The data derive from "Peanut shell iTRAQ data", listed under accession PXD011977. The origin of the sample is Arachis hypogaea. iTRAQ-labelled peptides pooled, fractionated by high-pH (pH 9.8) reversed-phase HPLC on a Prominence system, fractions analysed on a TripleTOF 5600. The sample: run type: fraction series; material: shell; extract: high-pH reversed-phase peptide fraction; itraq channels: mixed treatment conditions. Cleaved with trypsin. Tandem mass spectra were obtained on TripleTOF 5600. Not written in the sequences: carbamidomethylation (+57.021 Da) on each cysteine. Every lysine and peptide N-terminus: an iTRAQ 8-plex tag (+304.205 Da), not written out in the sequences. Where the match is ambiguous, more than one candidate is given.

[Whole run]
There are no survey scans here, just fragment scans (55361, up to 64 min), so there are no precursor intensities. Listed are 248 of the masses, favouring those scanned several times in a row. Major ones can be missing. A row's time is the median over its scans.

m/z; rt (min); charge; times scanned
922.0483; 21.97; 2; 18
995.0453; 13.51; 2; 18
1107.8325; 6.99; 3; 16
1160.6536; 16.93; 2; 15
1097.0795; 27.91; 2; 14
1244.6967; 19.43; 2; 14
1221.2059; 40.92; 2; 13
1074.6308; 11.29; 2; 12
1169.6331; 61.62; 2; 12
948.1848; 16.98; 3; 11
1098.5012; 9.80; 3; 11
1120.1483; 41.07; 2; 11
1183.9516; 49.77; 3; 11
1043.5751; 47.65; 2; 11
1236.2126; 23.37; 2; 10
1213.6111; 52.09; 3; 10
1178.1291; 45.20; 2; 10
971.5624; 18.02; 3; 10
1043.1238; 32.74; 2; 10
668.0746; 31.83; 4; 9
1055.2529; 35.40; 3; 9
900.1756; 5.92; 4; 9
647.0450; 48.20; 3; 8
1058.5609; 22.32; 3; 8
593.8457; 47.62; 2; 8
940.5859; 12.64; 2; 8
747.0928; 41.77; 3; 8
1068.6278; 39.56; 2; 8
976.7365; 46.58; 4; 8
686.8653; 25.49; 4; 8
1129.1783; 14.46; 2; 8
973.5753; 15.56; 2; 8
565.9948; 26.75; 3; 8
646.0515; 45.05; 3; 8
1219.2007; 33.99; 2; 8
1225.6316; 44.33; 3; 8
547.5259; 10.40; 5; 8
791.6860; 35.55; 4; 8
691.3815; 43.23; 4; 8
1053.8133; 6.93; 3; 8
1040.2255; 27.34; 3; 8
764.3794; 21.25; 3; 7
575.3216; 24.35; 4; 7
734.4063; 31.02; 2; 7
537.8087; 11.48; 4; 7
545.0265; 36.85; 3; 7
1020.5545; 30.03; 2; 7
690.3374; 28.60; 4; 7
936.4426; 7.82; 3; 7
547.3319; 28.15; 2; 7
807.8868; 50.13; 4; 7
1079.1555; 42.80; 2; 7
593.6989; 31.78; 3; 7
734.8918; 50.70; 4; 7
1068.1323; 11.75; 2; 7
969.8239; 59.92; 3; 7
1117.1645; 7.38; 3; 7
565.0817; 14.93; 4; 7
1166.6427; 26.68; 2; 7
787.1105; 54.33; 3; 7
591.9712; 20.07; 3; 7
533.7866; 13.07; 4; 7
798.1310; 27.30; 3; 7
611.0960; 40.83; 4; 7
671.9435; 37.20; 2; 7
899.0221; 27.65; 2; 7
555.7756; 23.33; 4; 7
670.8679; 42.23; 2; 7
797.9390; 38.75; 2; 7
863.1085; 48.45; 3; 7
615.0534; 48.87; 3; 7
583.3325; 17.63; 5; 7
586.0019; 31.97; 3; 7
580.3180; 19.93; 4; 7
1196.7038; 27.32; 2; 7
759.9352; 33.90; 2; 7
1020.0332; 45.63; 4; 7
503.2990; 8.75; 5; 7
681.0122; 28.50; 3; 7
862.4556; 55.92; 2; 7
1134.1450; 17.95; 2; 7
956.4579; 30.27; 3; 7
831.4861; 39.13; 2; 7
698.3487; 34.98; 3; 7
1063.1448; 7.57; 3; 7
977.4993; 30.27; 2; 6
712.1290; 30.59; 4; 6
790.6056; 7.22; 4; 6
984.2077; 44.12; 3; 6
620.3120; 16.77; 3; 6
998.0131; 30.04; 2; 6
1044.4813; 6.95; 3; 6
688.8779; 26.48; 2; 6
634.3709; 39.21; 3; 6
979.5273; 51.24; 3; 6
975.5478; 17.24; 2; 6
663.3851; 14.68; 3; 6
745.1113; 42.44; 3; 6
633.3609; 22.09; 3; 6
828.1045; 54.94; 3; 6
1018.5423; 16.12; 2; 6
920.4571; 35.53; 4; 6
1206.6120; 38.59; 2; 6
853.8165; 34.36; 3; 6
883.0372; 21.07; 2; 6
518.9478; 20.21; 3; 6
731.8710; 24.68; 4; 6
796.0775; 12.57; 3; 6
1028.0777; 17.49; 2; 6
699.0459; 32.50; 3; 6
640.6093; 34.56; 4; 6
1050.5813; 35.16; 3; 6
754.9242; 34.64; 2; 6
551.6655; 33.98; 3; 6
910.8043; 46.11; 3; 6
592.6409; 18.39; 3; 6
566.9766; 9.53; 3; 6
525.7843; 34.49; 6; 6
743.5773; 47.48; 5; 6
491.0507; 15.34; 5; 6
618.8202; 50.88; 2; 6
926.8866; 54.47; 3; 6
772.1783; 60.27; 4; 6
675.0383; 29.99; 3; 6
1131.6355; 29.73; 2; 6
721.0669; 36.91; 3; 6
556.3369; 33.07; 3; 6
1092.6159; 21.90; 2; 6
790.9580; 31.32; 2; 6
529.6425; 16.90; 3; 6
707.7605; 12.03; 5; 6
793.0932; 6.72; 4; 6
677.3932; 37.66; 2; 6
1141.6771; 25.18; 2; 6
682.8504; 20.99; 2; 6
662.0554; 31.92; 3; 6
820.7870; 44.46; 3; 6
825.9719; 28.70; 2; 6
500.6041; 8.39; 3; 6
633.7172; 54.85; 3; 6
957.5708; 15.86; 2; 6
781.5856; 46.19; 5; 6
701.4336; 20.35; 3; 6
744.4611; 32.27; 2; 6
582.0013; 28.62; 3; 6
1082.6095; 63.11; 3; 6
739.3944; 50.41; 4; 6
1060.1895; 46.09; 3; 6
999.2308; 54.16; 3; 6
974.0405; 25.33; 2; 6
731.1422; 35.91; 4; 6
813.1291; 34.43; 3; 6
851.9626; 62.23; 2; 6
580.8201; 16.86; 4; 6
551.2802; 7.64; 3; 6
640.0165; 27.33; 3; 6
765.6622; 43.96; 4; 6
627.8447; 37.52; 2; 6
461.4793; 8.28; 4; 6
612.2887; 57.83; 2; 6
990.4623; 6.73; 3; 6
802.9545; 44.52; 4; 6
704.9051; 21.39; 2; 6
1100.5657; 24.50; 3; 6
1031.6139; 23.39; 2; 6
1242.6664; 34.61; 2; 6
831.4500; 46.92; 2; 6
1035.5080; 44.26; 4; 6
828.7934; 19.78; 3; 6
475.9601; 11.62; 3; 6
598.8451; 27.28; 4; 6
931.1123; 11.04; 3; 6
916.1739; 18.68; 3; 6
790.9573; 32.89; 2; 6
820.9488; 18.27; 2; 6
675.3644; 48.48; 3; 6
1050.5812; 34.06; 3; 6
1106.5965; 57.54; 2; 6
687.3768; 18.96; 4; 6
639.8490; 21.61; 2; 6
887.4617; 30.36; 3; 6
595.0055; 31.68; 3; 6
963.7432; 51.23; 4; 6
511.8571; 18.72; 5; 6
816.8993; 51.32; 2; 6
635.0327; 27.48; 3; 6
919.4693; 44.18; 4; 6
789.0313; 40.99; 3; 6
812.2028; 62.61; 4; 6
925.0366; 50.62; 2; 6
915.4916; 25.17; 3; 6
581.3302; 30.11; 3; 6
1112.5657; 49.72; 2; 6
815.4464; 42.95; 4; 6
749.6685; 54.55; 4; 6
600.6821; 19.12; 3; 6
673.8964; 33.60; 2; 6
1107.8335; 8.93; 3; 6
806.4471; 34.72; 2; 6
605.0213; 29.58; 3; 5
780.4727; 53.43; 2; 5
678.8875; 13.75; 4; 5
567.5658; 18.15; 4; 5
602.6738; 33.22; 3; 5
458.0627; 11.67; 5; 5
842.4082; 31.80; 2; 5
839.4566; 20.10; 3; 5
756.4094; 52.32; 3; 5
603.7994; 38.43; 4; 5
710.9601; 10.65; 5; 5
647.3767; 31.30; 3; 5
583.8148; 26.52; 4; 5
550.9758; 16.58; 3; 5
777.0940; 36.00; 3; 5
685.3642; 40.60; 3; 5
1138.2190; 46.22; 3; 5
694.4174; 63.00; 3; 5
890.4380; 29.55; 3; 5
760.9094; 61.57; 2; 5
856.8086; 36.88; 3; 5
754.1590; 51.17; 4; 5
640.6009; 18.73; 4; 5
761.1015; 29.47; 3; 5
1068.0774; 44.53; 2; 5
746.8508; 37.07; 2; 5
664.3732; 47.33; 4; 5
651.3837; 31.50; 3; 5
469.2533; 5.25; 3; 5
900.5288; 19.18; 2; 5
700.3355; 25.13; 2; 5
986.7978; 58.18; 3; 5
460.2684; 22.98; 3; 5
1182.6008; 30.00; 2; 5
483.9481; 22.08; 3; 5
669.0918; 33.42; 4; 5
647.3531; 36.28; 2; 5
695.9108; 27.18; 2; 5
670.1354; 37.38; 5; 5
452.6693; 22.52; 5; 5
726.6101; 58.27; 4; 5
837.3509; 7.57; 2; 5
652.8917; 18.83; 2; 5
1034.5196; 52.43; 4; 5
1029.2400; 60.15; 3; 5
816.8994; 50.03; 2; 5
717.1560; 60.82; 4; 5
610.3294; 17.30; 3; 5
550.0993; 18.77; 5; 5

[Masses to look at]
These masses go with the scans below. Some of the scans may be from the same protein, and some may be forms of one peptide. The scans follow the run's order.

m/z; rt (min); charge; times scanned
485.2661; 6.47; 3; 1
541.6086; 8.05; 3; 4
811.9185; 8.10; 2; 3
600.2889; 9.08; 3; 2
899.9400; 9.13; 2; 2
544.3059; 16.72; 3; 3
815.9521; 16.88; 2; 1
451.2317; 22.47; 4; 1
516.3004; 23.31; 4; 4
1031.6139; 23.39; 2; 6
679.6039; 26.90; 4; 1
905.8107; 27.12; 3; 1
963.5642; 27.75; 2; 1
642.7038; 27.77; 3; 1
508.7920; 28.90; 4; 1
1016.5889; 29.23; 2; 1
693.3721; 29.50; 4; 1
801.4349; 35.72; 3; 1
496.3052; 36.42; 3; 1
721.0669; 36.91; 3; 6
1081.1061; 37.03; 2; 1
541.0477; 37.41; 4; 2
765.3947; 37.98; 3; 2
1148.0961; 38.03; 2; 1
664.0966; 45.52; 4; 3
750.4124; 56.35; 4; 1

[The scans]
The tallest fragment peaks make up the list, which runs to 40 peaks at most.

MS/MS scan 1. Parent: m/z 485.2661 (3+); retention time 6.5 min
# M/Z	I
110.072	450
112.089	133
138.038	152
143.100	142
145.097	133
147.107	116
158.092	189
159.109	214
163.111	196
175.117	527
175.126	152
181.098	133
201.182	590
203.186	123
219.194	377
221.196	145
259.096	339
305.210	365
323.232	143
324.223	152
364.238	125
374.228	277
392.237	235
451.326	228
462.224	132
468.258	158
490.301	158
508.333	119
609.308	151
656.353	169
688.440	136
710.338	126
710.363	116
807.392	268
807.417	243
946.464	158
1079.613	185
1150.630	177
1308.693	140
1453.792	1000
Interpreted peaks:
mz,ion
158.092,y1-NH3
175.117,y1
305.210,intact tag
392.237,b1
462.224,y4
710.338,y6
807.392,y7
946.464,y8-NH3
1079.613,b7
1150.630,b8
1453.792,p
Interpretation: SVRPTFSAER - 0.99
From: a variant or close relative of Coatomer subunit beta' (Ahy_B09g094791, A0A444XC74)

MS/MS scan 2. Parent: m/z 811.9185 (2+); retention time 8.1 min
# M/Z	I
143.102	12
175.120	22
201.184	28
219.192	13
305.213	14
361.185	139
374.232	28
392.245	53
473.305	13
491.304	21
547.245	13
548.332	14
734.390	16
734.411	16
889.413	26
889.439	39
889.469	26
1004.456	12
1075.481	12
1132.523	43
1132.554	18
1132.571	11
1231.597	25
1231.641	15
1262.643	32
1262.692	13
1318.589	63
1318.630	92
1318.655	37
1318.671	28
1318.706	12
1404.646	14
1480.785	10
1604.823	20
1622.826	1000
Interpreted peaks:
mz,ion
175.120,y1
305.213,intact tag
361.185,y3
392.245,b1
473.305,b2-H2O
491.304,b2
547.245,y5
548.332,b3
734.390,b5
889.439,y8
1004.456,y9
1075.481,y10
1132.523,y11
1231.597,y12
1262.643,b10
1622.826,p
Interpretation: SVGADTQIADGER - 0.99
From: Coatomer subunit beta' (Ahy_B09g094791, A0A444XC74)

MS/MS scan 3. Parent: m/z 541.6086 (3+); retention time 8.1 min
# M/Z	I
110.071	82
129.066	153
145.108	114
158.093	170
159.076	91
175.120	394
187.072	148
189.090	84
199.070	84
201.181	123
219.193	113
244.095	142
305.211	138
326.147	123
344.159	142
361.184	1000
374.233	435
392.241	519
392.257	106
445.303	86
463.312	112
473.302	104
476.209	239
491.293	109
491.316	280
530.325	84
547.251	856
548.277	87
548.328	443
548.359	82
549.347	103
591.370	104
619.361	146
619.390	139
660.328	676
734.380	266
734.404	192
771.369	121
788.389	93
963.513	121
Same neutral mass as scan 2, in a different charge state and at about the same time. Recurring here: that scan's b1, b2, b3, b5, y1, y3 and y5.
Interpreted peaks:
mz,ion
129.066,internal-GA
158.093,y1-NH3
159.076,internal-AD-CO
175.120,y1
187.072,internal-AD
244.095,internal-GAD
305.211,intact tag
344.159,y3-NH3
361.184,y3
392.241,b1
463.312,a2
473.302,b2-H2O
476.209,y4
491.316,b2
530.325,b3-H2O
547.251,y5
548.328,b3
619.361,b4
660.328,y6
734.404,b5
771.369,y7-NH3
788.389,y7
963.513,b7
Interpretation: SVGADTQIADGER - 0.99
From: Coatomer subunit beta' (Ahy_B09g094791, A0A444XC74)

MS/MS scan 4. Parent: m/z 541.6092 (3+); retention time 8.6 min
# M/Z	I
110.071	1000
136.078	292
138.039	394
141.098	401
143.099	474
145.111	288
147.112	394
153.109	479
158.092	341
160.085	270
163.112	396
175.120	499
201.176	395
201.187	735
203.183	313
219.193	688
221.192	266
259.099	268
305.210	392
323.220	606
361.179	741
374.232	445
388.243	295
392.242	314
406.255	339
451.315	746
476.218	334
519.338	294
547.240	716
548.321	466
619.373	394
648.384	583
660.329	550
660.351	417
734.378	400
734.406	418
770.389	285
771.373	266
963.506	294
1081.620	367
Same precursor as scan 3 and at about the same time. Recurring here: scan 3's b4, b5, b7, y1, y3, y4, y5 and y6.
Interpreted peaks:
mz,ion
158.092,y1-NH3
175.120,y1
361.179,y3
392.242,b1
476.218,y4
547.240,y5
619.373,b4
660.329,y6
734.406,b5
770.389,y7-H2O
771.373,y7-NH3
963.506,b7
Interpretation: SVGADTQIADGER - 0.99
From: Coatomer subunit beta' (Ahy_B09g094791, A0A444XC74)

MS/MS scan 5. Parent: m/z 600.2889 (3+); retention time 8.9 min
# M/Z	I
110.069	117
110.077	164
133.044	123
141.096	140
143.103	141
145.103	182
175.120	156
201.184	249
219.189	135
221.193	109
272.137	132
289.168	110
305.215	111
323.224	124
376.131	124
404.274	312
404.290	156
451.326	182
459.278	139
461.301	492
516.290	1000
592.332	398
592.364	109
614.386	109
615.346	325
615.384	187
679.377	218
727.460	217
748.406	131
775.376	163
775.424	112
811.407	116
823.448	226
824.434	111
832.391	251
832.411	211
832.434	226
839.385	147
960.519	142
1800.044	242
Interpreted peaks:
mz,ion
133.044,C(cam) immonium
175.120,y1
272.137,y2-NH3
404.274,b1
461.301,b2
516.290,y5
592.332,b3
615.346,y6
679.377,b4
775.376,y7
832.411,y8
Interpretation: VGMSCQGCVGAVNR - 0.99
From: HMA domain-containing protein (Ahy_B02g059710, A0A445AH09)

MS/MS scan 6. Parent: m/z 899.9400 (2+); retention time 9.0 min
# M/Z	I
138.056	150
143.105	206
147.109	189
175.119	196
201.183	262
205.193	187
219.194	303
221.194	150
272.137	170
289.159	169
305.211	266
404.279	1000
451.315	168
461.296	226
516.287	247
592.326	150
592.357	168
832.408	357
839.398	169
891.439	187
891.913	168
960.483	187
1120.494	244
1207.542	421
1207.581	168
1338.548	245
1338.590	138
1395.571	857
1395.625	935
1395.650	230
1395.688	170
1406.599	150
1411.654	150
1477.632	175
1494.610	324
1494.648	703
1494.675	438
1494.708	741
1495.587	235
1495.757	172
Same neutral mass as scan 5, in a different charge state and at about the same time. Shared peaks include scan 5's b1, b2, y1, y5 and y8.
Interpreted peaks:
mz,ion
175.119,y1
272.137,y2-NH3
289.159,y2
305.211,intact tag
404.279,b1
461.296,b2
516.287,y5
832.408,y8
839.398,b5
891.439,p-NH3²⁺
960.483,y9
1120.494,y10
1207.542,y11
1338.590,y12
1395.571,y13
1411.654,b11
Interpretation: VGMSCQGCVGAVNR - 0.99
From: HMA domain-containing protein (Ahy_B02g059710, A0A445AH09)

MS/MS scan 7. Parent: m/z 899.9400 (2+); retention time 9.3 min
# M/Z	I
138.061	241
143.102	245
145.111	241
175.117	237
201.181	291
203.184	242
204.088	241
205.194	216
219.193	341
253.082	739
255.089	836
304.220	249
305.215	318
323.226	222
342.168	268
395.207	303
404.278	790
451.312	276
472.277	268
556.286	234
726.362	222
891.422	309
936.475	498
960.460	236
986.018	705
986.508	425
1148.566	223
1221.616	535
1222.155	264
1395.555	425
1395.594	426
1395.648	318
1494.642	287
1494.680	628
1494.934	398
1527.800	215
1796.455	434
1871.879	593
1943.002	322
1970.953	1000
Same precursor as scan 6 and at about the same time. Shared peaks include that scan's b1, y1 and y13.
Interpreted peaks:
mz,ion
175.117,y1
305.215,intact tag
404.278,b1
891.422,p-NH3²⁺
960.460,y9
1395.594,y13
Interpretation: VGMSCQGCVGAVNR - 0.60
From: HMA domain-containing protein (Ahy_B02g059710, A0A445AH09), if the peptide is right

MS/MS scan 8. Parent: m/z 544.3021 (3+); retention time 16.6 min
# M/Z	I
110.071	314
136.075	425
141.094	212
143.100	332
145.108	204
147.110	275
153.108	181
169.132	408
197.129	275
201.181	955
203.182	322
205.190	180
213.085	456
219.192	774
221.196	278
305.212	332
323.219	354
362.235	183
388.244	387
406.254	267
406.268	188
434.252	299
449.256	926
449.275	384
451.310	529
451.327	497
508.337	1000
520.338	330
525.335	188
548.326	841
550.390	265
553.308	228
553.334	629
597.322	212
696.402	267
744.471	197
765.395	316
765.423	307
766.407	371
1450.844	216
Interpreted peaks:
mz,ion
406.254,b1
451.310,y1
508.337,y2
765.395,b4
Interpretation: TFPDLSGTGK - 0.98
From: Pre-mRNA-processing factor 19 (Ahy_A02g007247, A0A445EC65)

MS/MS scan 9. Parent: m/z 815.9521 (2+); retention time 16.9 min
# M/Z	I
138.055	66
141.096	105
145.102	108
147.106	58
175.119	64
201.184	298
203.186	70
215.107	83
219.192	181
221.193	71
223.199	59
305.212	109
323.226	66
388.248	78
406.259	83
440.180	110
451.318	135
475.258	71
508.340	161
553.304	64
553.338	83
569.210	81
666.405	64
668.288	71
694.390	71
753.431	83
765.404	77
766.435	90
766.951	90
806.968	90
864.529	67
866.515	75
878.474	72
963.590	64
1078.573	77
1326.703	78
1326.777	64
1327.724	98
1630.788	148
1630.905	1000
The same neutral mass as scan 8, in a different charge state and at about the same time. Recurring here: that scan's b1, b4, y1 and y2.
Interpreted peaks:
mz,ion
305.212,intact tag
406.259,b1
451.318,y1
508.340,y2
553.338,b2
666.405,y4
753.431,y5
765.404,b4
806.968,p-H2O²⁺
866.515,y6
Interpretation: TFPDLSGTGK - 0.99
From: Pre-mRNA-processing factor 19 (Ahy_A02g007247, A0A445EC65)

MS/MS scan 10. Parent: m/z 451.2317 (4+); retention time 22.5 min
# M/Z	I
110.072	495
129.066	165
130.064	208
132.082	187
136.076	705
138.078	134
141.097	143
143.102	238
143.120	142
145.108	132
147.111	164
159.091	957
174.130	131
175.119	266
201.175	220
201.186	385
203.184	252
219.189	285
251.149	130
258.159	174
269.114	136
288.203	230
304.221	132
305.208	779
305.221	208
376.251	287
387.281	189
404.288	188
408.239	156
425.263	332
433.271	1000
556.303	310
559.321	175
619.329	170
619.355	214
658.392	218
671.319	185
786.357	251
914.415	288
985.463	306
Interpreted peaks:
mz,ion
110.072,H immonium
129.066,internal-AG
159.091,W immonium
175.119,y1
251.149,internal-HI
288.203,y2
408.239,y3-NH3
425.263,y3
433.271,b1
556.303,y4
619.355,b2
786.357,y6
914.415,y8
Interpretation: QWVVAGADDMHIR - 0.99
From: Coatomer subunit beta' (Ahy_B09g094791, A0A444XC74)

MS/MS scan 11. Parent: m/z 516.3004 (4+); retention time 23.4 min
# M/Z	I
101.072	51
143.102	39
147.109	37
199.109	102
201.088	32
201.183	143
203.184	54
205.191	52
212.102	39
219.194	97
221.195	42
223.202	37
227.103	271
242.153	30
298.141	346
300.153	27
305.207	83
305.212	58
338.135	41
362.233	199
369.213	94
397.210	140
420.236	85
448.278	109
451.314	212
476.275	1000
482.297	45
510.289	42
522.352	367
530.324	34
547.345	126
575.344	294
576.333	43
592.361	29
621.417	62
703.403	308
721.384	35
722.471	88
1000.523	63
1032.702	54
Interpreted peaks:
mz,ion
101.072,Q immonium
199.109,internal-PE-CO
201.088,internal-EA
227.103,internal-PE
298.141,internal-PEA
300.153,internal-EAV
305.212,intact tag
362.233,b1
448.278,a2
451.314,y1
476.275,b2
510.289,internal-PEAVL
522.352,y2
547.345,a3
575.344,b3
621.417,y3
703.403,b4
722.471,y4
1000.523,b7
Interpretation: GNVQPEAVLQTVAK - 0.99
From: HMA domain-containing protein (Ahy_B02g059710, A0A445AH09)

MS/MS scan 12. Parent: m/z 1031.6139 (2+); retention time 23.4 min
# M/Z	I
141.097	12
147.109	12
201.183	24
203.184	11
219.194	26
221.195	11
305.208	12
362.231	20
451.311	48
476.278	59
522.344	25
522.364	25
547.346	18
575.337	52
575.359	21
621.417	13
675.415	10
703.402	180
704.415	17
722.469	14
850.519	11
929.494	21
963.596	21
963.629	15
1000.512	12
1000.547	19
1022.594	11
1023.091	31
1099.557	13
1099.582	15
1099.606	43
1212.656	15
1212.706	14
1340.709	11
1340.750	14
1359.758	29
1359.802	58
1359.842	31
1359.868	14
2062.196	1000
Same neutral mass as scan 11, in a different charge state and at about the same time. Shared peaks include that scan's b1, b2, b3, b4, y1, y2, y3 and y4.
Interpreted peaks:
mz,ion
362.231,b1
451.311,y1
476.278,b2
522.364,y2
547.346,a3
575.337,b3
621.417,y3
703.402,b4
722.469,y4
850.519,y5
929.494,b6
963.629,y6
1000.547,b7
1022.594,p-H2O²⁺
1023.091,p-NH3²⁺
1099.606,b8
1212.706,b9
1340.750,b10
1359.802,y10
2062.196,p
Interpretation: GNVQPEAVLQTVAK - 0.99
From: HMA domain-containing protein (Ahy_B02g059710, A0A445AH09)

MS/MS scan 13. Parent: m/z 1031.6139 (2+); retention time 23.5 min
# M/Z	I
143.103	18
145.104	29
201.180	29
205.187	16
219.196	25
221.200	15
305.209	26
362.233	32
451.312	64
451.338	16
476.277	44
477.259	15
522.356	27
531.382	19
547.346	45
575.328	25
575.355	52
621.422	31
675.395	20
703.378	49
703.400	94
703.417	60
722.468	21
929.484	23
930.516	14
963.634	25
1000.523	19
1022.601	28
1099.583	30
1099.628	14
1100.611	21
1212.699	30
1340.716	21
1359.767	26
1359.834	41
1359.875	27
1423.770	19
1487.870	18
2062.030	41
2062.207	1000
The same precursor as scan 12 and at about the same time. Recurring here: scan 12's b4, b6, b8, b9, y1, y2, y3 and y4.
Interpreted peaks:
mz,ion
305.209,intact tag
362.233,b1
451.312,y1
476.277,b2
522.356,y2
547.346,a3
575.355,b3
621.422,y3
703.400,b4
722.468,y4
929.484,b6
1000.523,b7
1022.601,p-H2O²⁺
1099.583,b8
1212.699,b9
1359.834,y10
1423.770,b11-H2O
1487.870,y11
2062.207,p
Interpretation: GNVQPEAVLQTVAK - 0.99
From: HMA domain-containing protein (Ahy_B02g059710, A0A445AH09)

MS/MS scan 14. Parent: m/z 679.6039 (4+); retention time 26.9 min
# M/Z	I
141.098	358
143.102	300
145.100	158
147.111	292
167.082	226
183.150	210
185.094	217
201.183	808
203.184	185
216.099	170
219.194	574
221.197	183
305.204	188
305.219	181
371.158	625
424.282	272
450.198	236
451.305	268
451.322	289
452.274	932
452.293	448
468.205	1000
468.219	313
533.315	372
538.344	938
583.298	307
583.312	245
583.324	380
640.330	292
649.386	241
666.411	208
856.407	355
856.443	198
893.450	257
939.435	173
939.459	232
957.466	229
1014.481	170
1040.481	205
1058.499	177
Interpreted peaks:
mz,ion
424.282,a1
451.322,y1
452.274,b1
468.205,internal-PPGTD
538.344,y2
583.324,b2
640.330,b3
649.386,y3-NH3
666.411,y3
856.407,b5
939.459,b6-H2O
957.466,b6
1040.481,b7-H2O
1058.499,b7
Interpretation: FMGTDTTPPGTDPLTNVQSK - 0.90
From: a variant or close relative of Alpha/beta hydrolase fold-3 domain-containing protein (Ahy_A10g049432, A0A445B746)

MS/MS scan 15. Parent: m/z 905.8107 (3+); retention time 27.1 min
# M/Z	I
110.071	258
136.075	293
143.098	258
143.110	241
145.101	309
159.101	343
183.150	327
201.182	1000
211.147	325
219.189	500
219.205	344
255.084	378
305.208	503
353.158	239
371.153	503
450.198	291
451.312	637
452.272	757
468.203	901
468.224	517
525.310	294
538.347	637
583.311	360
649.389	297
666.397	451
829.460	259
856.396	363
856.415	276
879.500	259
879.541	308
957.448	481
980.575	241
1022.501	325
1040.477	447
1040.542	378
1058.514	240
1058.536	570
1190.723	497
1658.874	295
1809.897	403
The same neutral mass as scan 14, in a different charge state and at about the same time. Recurring here: scan 14's b1, b2, b5, b6, b7, y1, y2 and y3.
Interpreted peaks:
mz,ion
305.208,intact tag
371.153,internal-PGTD
451.312,y1
452.272,b1
468.203,internal-PPGTD
538.347,y2
583.311,b2
649.389,y3-NH3
666.397,y3
829.460,y13²⁺
856.415,b5
879.500,y5
957.448,b6
980.575,y6
1040.477,b7-H2O
1058.514,b7
1058.536,y18-NH3²⁺
1190.723,y8
Interpretation: FMGTDTTPPGTDPLTNVQSK - 0.99
From: a variant or close relative of Alpha/beta hydrolase fold-3 domain-containing protein (Ahy_A10g049432, A0A445B746)

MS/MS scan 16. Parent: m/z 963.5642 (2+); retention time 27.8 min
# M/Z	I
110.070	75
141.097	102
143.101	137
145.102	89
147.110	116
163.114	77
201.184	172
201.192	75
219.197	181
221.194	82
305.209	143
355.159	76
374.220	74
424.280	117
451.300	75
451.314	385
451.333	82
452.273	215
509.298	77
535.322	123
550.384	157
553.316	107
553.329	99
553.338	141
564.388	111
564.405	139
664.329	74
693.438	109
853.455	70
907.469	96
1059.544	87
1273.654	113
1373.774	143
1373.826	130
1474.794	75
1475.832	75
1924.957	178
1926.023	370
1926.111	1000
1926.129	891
Interpreted peaks:
mz,ion
305.209,intact tag
355.159,internal-PQE
424.280,a1
451.314,y1
452.273,b1
535.322,b2-H2O
553.329,b2
564.405,y2
693.438,y3
907.469,b5
1373.774,y9
1475.832,b10
Interpretation: FTPQELNVEIK - 0.99
From: Electron transfer flavoprotein alpha/beta-subunit N-terminal domain-containing protein (Ahy_B09g098079, A0A444XQN2)

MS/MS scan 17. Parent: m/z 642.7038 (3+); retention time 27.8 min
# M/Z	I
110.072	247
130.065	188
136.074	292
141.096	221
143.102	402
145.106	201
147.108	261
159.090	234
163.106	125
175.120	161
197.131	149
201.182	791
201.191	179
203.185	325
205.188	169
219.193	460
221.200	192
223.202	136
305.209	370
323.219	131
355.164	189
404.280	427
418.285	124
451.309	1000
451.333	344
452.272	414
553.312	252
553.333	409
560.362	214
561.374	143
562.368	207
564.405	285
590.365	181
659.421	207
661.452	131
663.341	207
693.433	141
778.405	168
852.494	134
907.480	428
Same neutral mass as scan 16, at another charge and at about the same time. The peaks in common include that scan's b1, b2, b5, y1, y2 and y3.
Interpreted peaks:
mz,ion
305.209,intact tag
451.309,y1
452.272,b1
553.333,b2
564.405,y2
693.433,y3
907.480,b5
Interpretation: FTPQELNVEIK - 0.99
From: Electron transfer flavoprotein alpha/beta-subunit N-terminal domain-containing protein (Ahy_B09g098079, A0A444XQN2)

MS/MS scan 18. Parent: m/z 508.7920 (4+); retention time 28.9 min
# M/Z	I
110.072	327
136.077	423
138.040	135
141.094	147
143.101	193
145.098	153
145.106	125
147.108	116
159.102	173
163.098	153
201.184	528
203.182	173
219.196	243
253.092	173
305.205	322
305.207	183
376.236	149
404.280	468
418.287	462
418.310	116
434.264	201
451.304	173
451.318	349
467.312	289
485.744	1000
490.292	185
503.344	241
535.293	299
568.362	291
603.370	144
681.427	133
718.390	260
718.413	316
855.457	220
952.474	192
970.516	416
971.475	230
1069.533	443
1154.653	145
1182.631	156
Interpreted peaks:
mz,ion
136.077,Y immonium
404.280,b1
451.318,y1
503.344,b2
681.427,y3
Interpretation: VVIGYDEGTIMVK - 0.90
From: Coatomer subunit beta' (Ahy_B09g094791, A0A444XC74)

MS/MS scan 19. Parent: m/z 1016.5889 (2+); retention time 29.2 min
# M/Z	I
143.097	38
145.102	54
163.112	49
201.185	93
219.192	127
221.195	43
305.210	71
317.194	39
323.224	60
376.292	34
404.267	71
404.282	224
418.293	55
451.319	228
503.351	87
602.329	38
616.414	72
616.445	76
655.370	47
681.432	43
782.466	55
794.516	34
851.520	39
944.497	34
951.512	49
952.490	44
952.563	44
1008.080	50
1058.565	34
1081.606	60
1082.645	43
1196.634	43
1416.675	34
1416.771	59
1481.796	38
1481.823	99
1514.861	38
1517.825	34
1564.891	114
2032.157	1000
The same neutral mass as scan 18, at another charge and at about the same time. Recurring here: that scan's b1, b2, y1 and y3.
Interpreted peaks:
mz,ion
376.292,a1
404.282,b1
451.319,y1
503.351,b2
616.445,b3
681.432,y3
794.516,y4
952.563,y6
1008.080,p-NH3²⁺
1081.606,y7
1196.634,y8
2032.157,p
Interpretation: VVIGYDEGTIMVK - 0.99
From: Coatomer subunit beta' (Ahy_B09g094791, A0A444XC74)

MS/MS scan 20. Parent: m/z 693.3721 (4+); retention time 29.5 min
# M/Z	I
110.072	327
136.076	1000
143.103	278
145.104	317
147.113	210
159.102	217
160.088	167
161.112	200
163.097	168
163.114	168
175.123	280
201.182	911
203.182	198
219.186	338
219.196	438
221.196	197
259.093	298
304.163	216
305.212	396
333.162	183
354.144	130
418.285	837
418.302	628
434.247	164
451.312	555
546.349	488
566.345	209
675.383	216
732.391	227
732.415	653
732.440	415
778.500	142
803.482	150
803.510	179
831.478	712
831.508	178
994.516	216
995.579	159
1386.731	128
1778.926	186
Interpreted peaks: -
Interpretation: unidentified

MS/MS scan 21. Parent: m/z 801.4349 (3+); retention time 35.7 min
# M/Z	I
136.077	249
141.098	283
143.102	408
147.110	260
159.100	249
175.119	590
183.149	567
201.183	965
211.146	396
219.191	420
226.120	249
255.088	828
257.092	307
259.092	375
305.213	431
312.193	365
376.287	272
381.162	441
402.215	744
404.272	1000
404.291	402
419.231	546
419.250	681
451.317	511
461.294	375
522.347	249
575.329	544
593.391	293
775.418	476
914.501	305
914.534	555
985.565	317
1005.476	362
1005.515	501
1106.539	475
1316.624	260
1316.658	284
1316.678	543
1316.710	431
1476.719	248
Interpreted peaks:
mz,ion
175.119,y1
305.213,intact tag
312.193,internal-TPL
376.287,a1
402.215,y3-NH3
461.294,b2
575.329,y5
775.418,y7
914.534,b7
985.565,b8
1005.515,y9
1106.539,y10
1316.678,y12
Interpretation: VGPEGGLATPLTTEAEGVPFR - 0.90
From: Strictosidine synthase conserved region domain-containing protein (Ahy_B03g067198, A0A445A659)

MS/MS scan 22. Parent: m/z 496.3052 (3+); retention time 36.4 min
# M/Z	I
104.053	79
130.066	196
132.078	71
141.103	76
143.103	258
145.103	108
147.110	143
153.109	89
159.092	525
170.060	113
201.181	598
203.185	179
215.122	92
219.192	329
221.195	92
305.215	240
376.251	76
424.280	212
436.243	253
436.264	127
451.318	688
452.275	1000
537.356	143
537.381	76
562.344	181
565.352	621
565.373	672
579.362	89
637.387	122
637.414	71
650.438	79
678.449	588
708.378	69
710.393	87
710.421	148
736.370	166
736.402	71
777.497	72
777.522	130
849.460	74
Interpreted peaks:
mz,ion
104.053,M immonium
305.215,intact tag
424.280,a1
451.318,y1
452.275,b1
537.381,a2
562.344,y2-NH3
565.373,b2
678.449,b3
710.421,y3
777.522,b4
Interpretation: FLLVMQK - 0.70
From: 30S ribosomal protein S8, chloroplastic (Ahy_B09g100076, A0A444XVM3), if the peptide is right

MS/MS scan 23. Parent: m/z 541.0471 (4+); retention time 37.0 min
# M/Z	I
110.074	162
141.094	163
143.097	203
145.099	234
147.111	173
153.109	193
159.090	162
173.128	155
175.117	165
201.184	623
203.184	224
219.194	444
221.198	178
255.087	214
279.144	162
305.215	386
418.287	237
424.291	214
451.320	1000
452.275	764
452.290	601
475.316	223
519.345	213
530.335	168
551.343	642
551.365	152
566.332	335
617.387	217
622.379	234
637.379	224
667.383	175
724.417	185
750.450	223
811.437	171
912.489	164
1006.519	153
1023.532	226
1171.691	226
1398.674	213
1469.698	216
Interpreted peaks:
mz,ion
424.291,a1
451.320,y1
452.275,b1
551.343,b2
566.332,y2
622.379,b3
637.379,y3
724.417,y4
750.450,b4
811.437,y5
912.489,y6
1006.519,b7-NH3
1023.532,b7
Interpretation: FVAQGESLLTSSADK - 0.99
From: Pre-mRNA-processing factor 19 (Ahy_A02g007247, A0A445EC65)

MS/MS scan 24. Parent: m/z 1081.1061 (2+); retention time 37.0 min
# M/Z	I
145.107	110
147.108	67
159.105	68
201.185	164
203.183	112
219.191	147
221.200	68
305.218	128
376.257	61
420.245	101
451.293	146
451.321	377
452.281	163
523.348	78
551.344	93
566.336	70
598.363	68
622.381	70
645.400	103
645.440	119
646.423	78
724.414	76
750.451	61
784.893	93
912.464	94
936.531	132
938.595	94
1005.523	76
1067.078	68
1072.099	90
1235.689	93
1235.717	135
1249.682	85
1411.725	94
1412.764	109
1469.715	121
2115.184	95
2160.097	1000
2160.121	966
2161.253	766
Same neutral mass as scan 23, at another charge and at about the same time. Shared peaks include scan 23's b1, b2, b3, b4, y1, y2 and y4.
Interpreted peaks:
mz,ion
451.321,y1
452.281,b1
523.348,a2
551.344,b2
566.336,y2
622.381,b3
724.414,y4
750.451,b4
1005.523,b7-H2O
1072.099,p-H2O²⁺
Interpretation: FVAQGESLLTSSADK - 0.99
From: Pre-mRNA-processing factor 19 (Ahy_A02g007247, A0A445EC65)

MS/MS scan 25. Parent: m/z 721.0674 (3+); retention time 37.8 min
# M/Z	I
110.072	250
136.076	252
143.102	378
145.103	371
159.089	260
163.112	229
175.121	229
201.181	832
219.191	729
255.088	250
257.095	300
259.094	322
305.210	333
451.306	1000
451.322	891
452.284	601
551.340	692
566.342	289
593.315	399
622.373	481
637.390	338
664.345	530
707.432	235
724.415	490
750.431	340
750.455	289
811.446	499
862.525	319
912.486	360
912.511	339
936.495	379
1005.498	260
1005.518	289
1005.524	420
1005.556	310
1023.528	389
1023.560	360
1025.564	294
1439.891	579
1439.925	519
Same neutral mass as scan 24, at another charge. Shared peaks include scan 24's b1, b2, b4, y1, y2 and y4.
Interpreted peaks:
mz,ion
305.210,intact tag
451.322,y1
452.284,b1
551.340,b2
566.342,y2
637.390,y3
724.415,y4
750.455,b4
811.446,y5
912.486,y6
936.495,b6
1005.524,b7-H2O
1023.528,b7
1025.564,y7
Interpretation: FVAQGESLLTSSADK - 0.99
From: Pre-mRNA-processing factor 19 (Ahy_A02g007247, A0A445EC65)

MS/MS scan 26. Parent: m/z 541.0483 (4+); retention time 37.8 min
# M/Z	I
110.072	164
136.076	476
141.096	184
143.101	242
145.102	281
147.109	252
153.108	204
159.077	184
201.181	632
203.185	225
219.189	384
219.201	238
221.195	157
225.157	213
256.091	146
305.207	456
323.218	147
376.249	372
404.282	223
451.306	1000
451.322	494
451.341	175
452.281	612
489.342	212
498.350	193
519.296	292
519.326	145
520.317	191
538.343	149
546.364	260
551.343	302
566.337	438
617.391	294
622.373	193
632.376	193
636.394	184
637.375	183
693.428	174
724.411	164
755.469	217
Same precursor as scan 23. The peaks in common include scan 23's b1, b2, b3, y1, y2, y3 and y4.
Interpreted peaks:
mz,ion
451.322,y1
452.281,b1
551.343,b2
566.337,y2
622.373,b3
637.375,y3
724.411,y4
Interpretation: FVAQGESLLTSSADK - 0.90
From: Pre-mRNA-processing factor 19 (Ahy_A02g007247, A0A445EC65)

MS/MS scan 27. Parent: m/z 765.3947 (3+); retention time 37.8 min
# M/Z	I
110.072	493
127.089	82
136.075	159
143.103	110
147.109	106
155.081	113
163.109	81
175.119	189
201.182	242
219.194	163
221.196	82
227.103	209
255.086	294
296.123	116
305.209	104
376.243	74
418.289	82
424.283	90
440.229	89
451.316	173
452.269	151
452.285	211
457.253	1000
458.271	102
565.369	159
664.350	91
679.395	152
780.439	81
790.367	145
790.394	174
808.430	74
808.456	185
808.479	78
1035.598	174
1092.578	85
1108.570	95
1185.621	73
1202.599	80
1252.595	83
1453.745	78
Interpreted peaks:
mz,ion
127.089,internal-GP-CO
155.081,internal-GP
175.119,y1
227.103,internal-PE
424.283,a1
440.229,y4-NH3
452.285,b1
457.253,y4
565.369,b2
679.395,b3
790.394,y7
808.456,b4
1035.598,b6
1092.578,b7
1202.599,y11
Interpretation: FLNEVQGPESVAFDPQGR - 0.99
From: Strictosidine synthase conserved region domain-containing protein (Ahy_B03g067198, A0A445A659)

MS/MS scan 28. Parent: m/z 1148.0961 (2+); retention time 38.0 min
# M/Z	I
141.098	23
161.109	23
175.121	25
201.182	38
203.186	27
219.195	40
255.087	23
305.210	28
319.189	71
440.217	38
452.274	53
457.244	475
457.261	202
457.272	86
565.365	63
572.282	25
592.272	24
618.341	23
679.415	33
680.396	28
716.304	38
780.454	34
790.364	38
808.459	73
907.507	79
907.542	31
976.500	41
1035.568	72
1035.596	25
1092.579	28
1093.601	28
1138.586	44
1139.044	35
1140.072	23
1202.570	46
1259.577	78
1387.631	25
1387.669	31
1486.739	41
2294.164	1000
Interpreted peaks:
mz,ion
175.121,y1
305.210,intact tag
440.217,y4-NH3
452.274,b1
457.244,y4
565.365,b2
572.282,y5
679.415,b3
780.454,a4
808.459,b4
907.507,b5
976.500,y9
1035.568,b6
1092.579,b7
1138.586,p-H2O²⁺
1202.570,y11
1259.577,y12
1387.669,y13
1486.739,y14
2294.164,p
Interpretation: FLNEVQGPESVAFDPQGR isolated at M+1 - 0.99
From: Strictosidine synthase conserved region domain-containing protein (Ahy_B03g067198, A0A445A659)

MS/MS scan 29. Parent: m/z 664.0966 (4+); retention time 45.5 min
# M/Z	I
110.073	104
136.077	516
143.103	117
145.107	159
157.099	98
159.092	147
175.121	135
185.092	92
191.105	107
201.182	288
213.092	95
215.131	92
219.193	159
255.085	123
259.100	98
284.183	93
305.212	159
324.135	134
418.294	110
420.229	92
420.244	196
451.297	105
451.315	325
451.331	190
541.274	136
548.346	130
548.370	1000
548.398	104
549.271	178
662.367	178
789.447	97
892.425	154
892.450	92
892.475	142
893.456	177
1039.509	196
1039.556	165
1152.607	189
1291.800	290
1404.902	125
Interpreted peaks:
mz,ion
136.077,Y immonium
185.092,internal-PS
305.212,intact tag
420.244,b1
451.315,y1
548.370,y2
549.271,b2
662.367,b3
892.450,b5
1039.509,b6
1152.607,b7
Interpretation: DELTEFLYPSYGGLTDPK - 0.90
From: Alpha/beta hydrolase fold-3 domain-containing protein (Ahy_A10g049432, A0A445B746)

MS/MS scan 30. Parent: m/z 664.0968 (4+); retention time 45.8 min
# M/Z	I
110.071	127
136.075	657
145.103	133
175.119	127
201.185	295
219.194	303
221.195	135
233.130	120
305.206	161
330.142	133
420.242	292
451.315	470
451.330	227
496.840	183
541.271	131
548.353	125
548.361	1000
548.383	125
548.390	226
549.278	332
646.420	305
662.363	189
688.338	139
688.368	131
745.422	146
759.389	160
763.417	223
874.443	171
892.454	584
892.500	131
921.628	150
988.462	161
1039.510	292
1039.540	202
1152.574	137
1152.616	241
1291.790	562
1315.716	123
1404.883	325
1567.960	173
Same precursor as scan 29 and at about the same time. Shared peaks include that scan's b1, b2, b3, b5, b6, b7, y1 and y2.
Interpreted peaks:
mz,ion
136.075,Y immonium
420.242,b1
451.315,y1
548.361,y2
549.278,b2
662.363,b3
763.417,b4
874.443,b5-H2O
892.454,b5
1039.510,b6
1152.616,b7
Interpretation: DELTEFLYPSYGGLTDPK - 0.99
From: Alpha/beta hydrolase fold-3 domain-containing protein (Ahy_A10g049432, A0A445B746)
Likely also present: KLAALADLYVNDAFGTAHR, 4+, precursor 664.37. Ions: y1 175.119, y7 759.389, b3 921.628, y9 988.462, b9 1567.960

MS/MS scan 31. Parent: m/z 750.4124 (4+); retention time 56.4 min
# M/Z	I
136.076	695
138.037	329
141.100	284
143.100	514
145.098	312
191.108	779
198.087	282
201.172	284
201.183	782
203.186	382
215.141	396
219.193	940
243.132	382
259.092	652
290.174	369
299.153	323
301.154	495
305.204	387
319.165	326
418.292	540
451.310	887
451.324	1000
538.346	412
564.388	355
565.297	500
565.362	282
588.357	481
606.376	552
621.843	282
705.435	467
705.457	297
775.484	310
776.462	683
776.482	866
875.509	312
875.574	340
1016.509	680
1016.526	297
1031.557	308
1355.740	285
Interpreted peaks:
mz,ion
136.076,Y immonium
451.324,y1
538.346,y2
565.297,b8²⁺
621.843,b9²⁺
1016.509,b7
1355.740,b10
Interpretation: HAMDLSGLLLLYSSLGDAEGISK - 0.90
From: Coatomer subunit beta' (Ahy_B09g094791, A0A444XC74)

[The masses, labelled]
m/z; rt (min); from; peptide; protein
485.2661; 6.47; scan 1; SVRPTFSAER; a variant or close relative of Coatomer subunit beta' (A0A444XC74)
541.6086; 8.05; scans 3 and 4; SVGADTQIADGER; Coatomer subunit beta' (A0A444XC74)
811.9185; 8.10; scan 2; SVGADTQIADGER; Coatomer subunit beta' (A0A444XC74)
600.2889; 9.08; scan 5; VGMSCQGCVGAVNR; HMA domain-containing protein (A0A445AH09)
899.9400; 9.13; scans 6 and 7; VGMSCQGCVGAVNR; HMA domain-containing protein (A0A445AH09)
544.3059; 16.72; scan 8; TFPDLSGTGK; Pre-mRNA-processing factor 19 (A0A445EC65)
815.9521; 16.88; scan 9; TFPDLSGTGK; Pre-mRNA-processing factor 19 (A0A445EC65)
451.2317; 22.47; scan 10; QWVVAGADDMHIR; Coatomer subunit beta' (A0A444XC74)
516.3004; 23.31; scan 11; GNVQPEAVLQTVAK; HMA domain-containing protein (A0A445AH09)
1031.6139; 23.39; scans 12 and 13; GNVQPEAVLQTVAK; HMA domain-containing protein (A0A445AH09)
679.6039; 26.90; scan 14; FMGTDTTPPGTDPLTNVQSK; a variant or close relative of Alpha/beta hydrolase fold-3 domain-containing protein (A0A445B746)
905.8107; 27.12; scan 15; FMGTDTTPPGTDPLTNVQSK; a variant or close relative of Alpha/beta hydrolase fold-3 domain-containing protein (A0A445B746)
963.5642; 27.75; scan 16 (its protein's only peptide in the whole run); FTPQELNVEIK; Electron transfer flavoprotein alpha/beta-subunit N-terminal domain-containing protein (A0A444XQN2) (rests on one peptide)
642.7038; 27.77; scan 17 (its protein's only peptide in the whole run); FTPQELNVEIK; Electron transfer flavoprotein alpha/beta-subunit N-terminal domain-containing protein (A0A444XQN2) (rests on one peptide)
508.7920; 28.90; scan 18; VVIGYDEGTIMVK; Coatomer subunit beta' (A0A444XC74)
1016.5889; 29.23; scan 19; VVIGYDEGTIMVK; Coatomer subunit beta' (A0A444XC74)
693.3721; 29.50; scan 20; unknown; -
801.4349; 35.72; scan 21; VGPEGGLATPLTTEAEGVPFR; Strictosidine synthase conserved region domain-containing protein (A0A445A659)
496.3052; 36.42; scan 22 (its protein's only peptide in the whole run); FLLVMQK (uncertain); 30S ribosomal protein S8, chloroplastic (A0A444XVM3), if the peptide is right (rests on one peptide)
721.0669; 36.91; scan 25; FVAQGESLLTSSADK; Pre-mRNA-processing factor 19 (A0A445EC65)
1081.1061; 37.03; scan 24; FVAQGESLLTSSADK; Pre-mRNA-processing factor 19 (A0A445EC65)
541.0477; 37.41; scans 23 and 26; FVAQGESLLTSSADK; Pre-mRNA-processing factor 19 (A0A445EC65)
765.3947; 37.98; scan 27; FLNEVQGPESVAFDPQGR; Strictosidine synthase conserved region domain-containing protein (A0A445A659)
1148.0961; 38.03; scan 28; FLNEVQGPESVAFDPQGR isolated at M+1; Strictosidine synthase conserved region domain-containing protein (A0A445A659)
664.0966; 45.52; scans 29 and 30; DELTEFLYPSYGGLTDPK; Alpha/beta hydrolase fold-3 domain-containing protein (A0A445B746)
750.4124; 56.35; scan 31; HAMDLSGLLLLYSSLGDAEGISK; Coatomer subunit beta' (A0A444XC74)

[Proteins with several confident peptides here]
- Scans 1, 2, 3, 4, 10, 18, 19 and 31: 5 peptides of Coatomer subunit beta' (Ahy_B09g094791, A0A444XC74) or of its close relatives.
- Scans 5, 6, 11, 12 and 13: 2 peptides of HMA domain-containing protein (Ahy_B02g059710, A0A445AH09). These scans cover residues 10-23 and 47-60 of its 141 residues. Scan 7 may belong here too.
- Scans 8, 9, 23, 24, 25 and 26: 2 peptides of Pre-mRNA-processing factor 19 (Ahy_A02g007247, A0A445EC65). These scans cover residues 295-309 and 501-510 of its 546 residues.
- Scans 14, 15, 29 and 30: 2 peptides of Alpha/beta hydrolase fold-3 domain-containing protein (Ahy_A10g049432, A0A445B746) or of its close relatives.
- Scans 21, 27 and 28: 2 peptides of Strictosidine synthase conserved region domain-containing protein (Ahy_B03g067198, A0A445A659). These scans cover residues 64-81 and 159-179 of its 393 residues.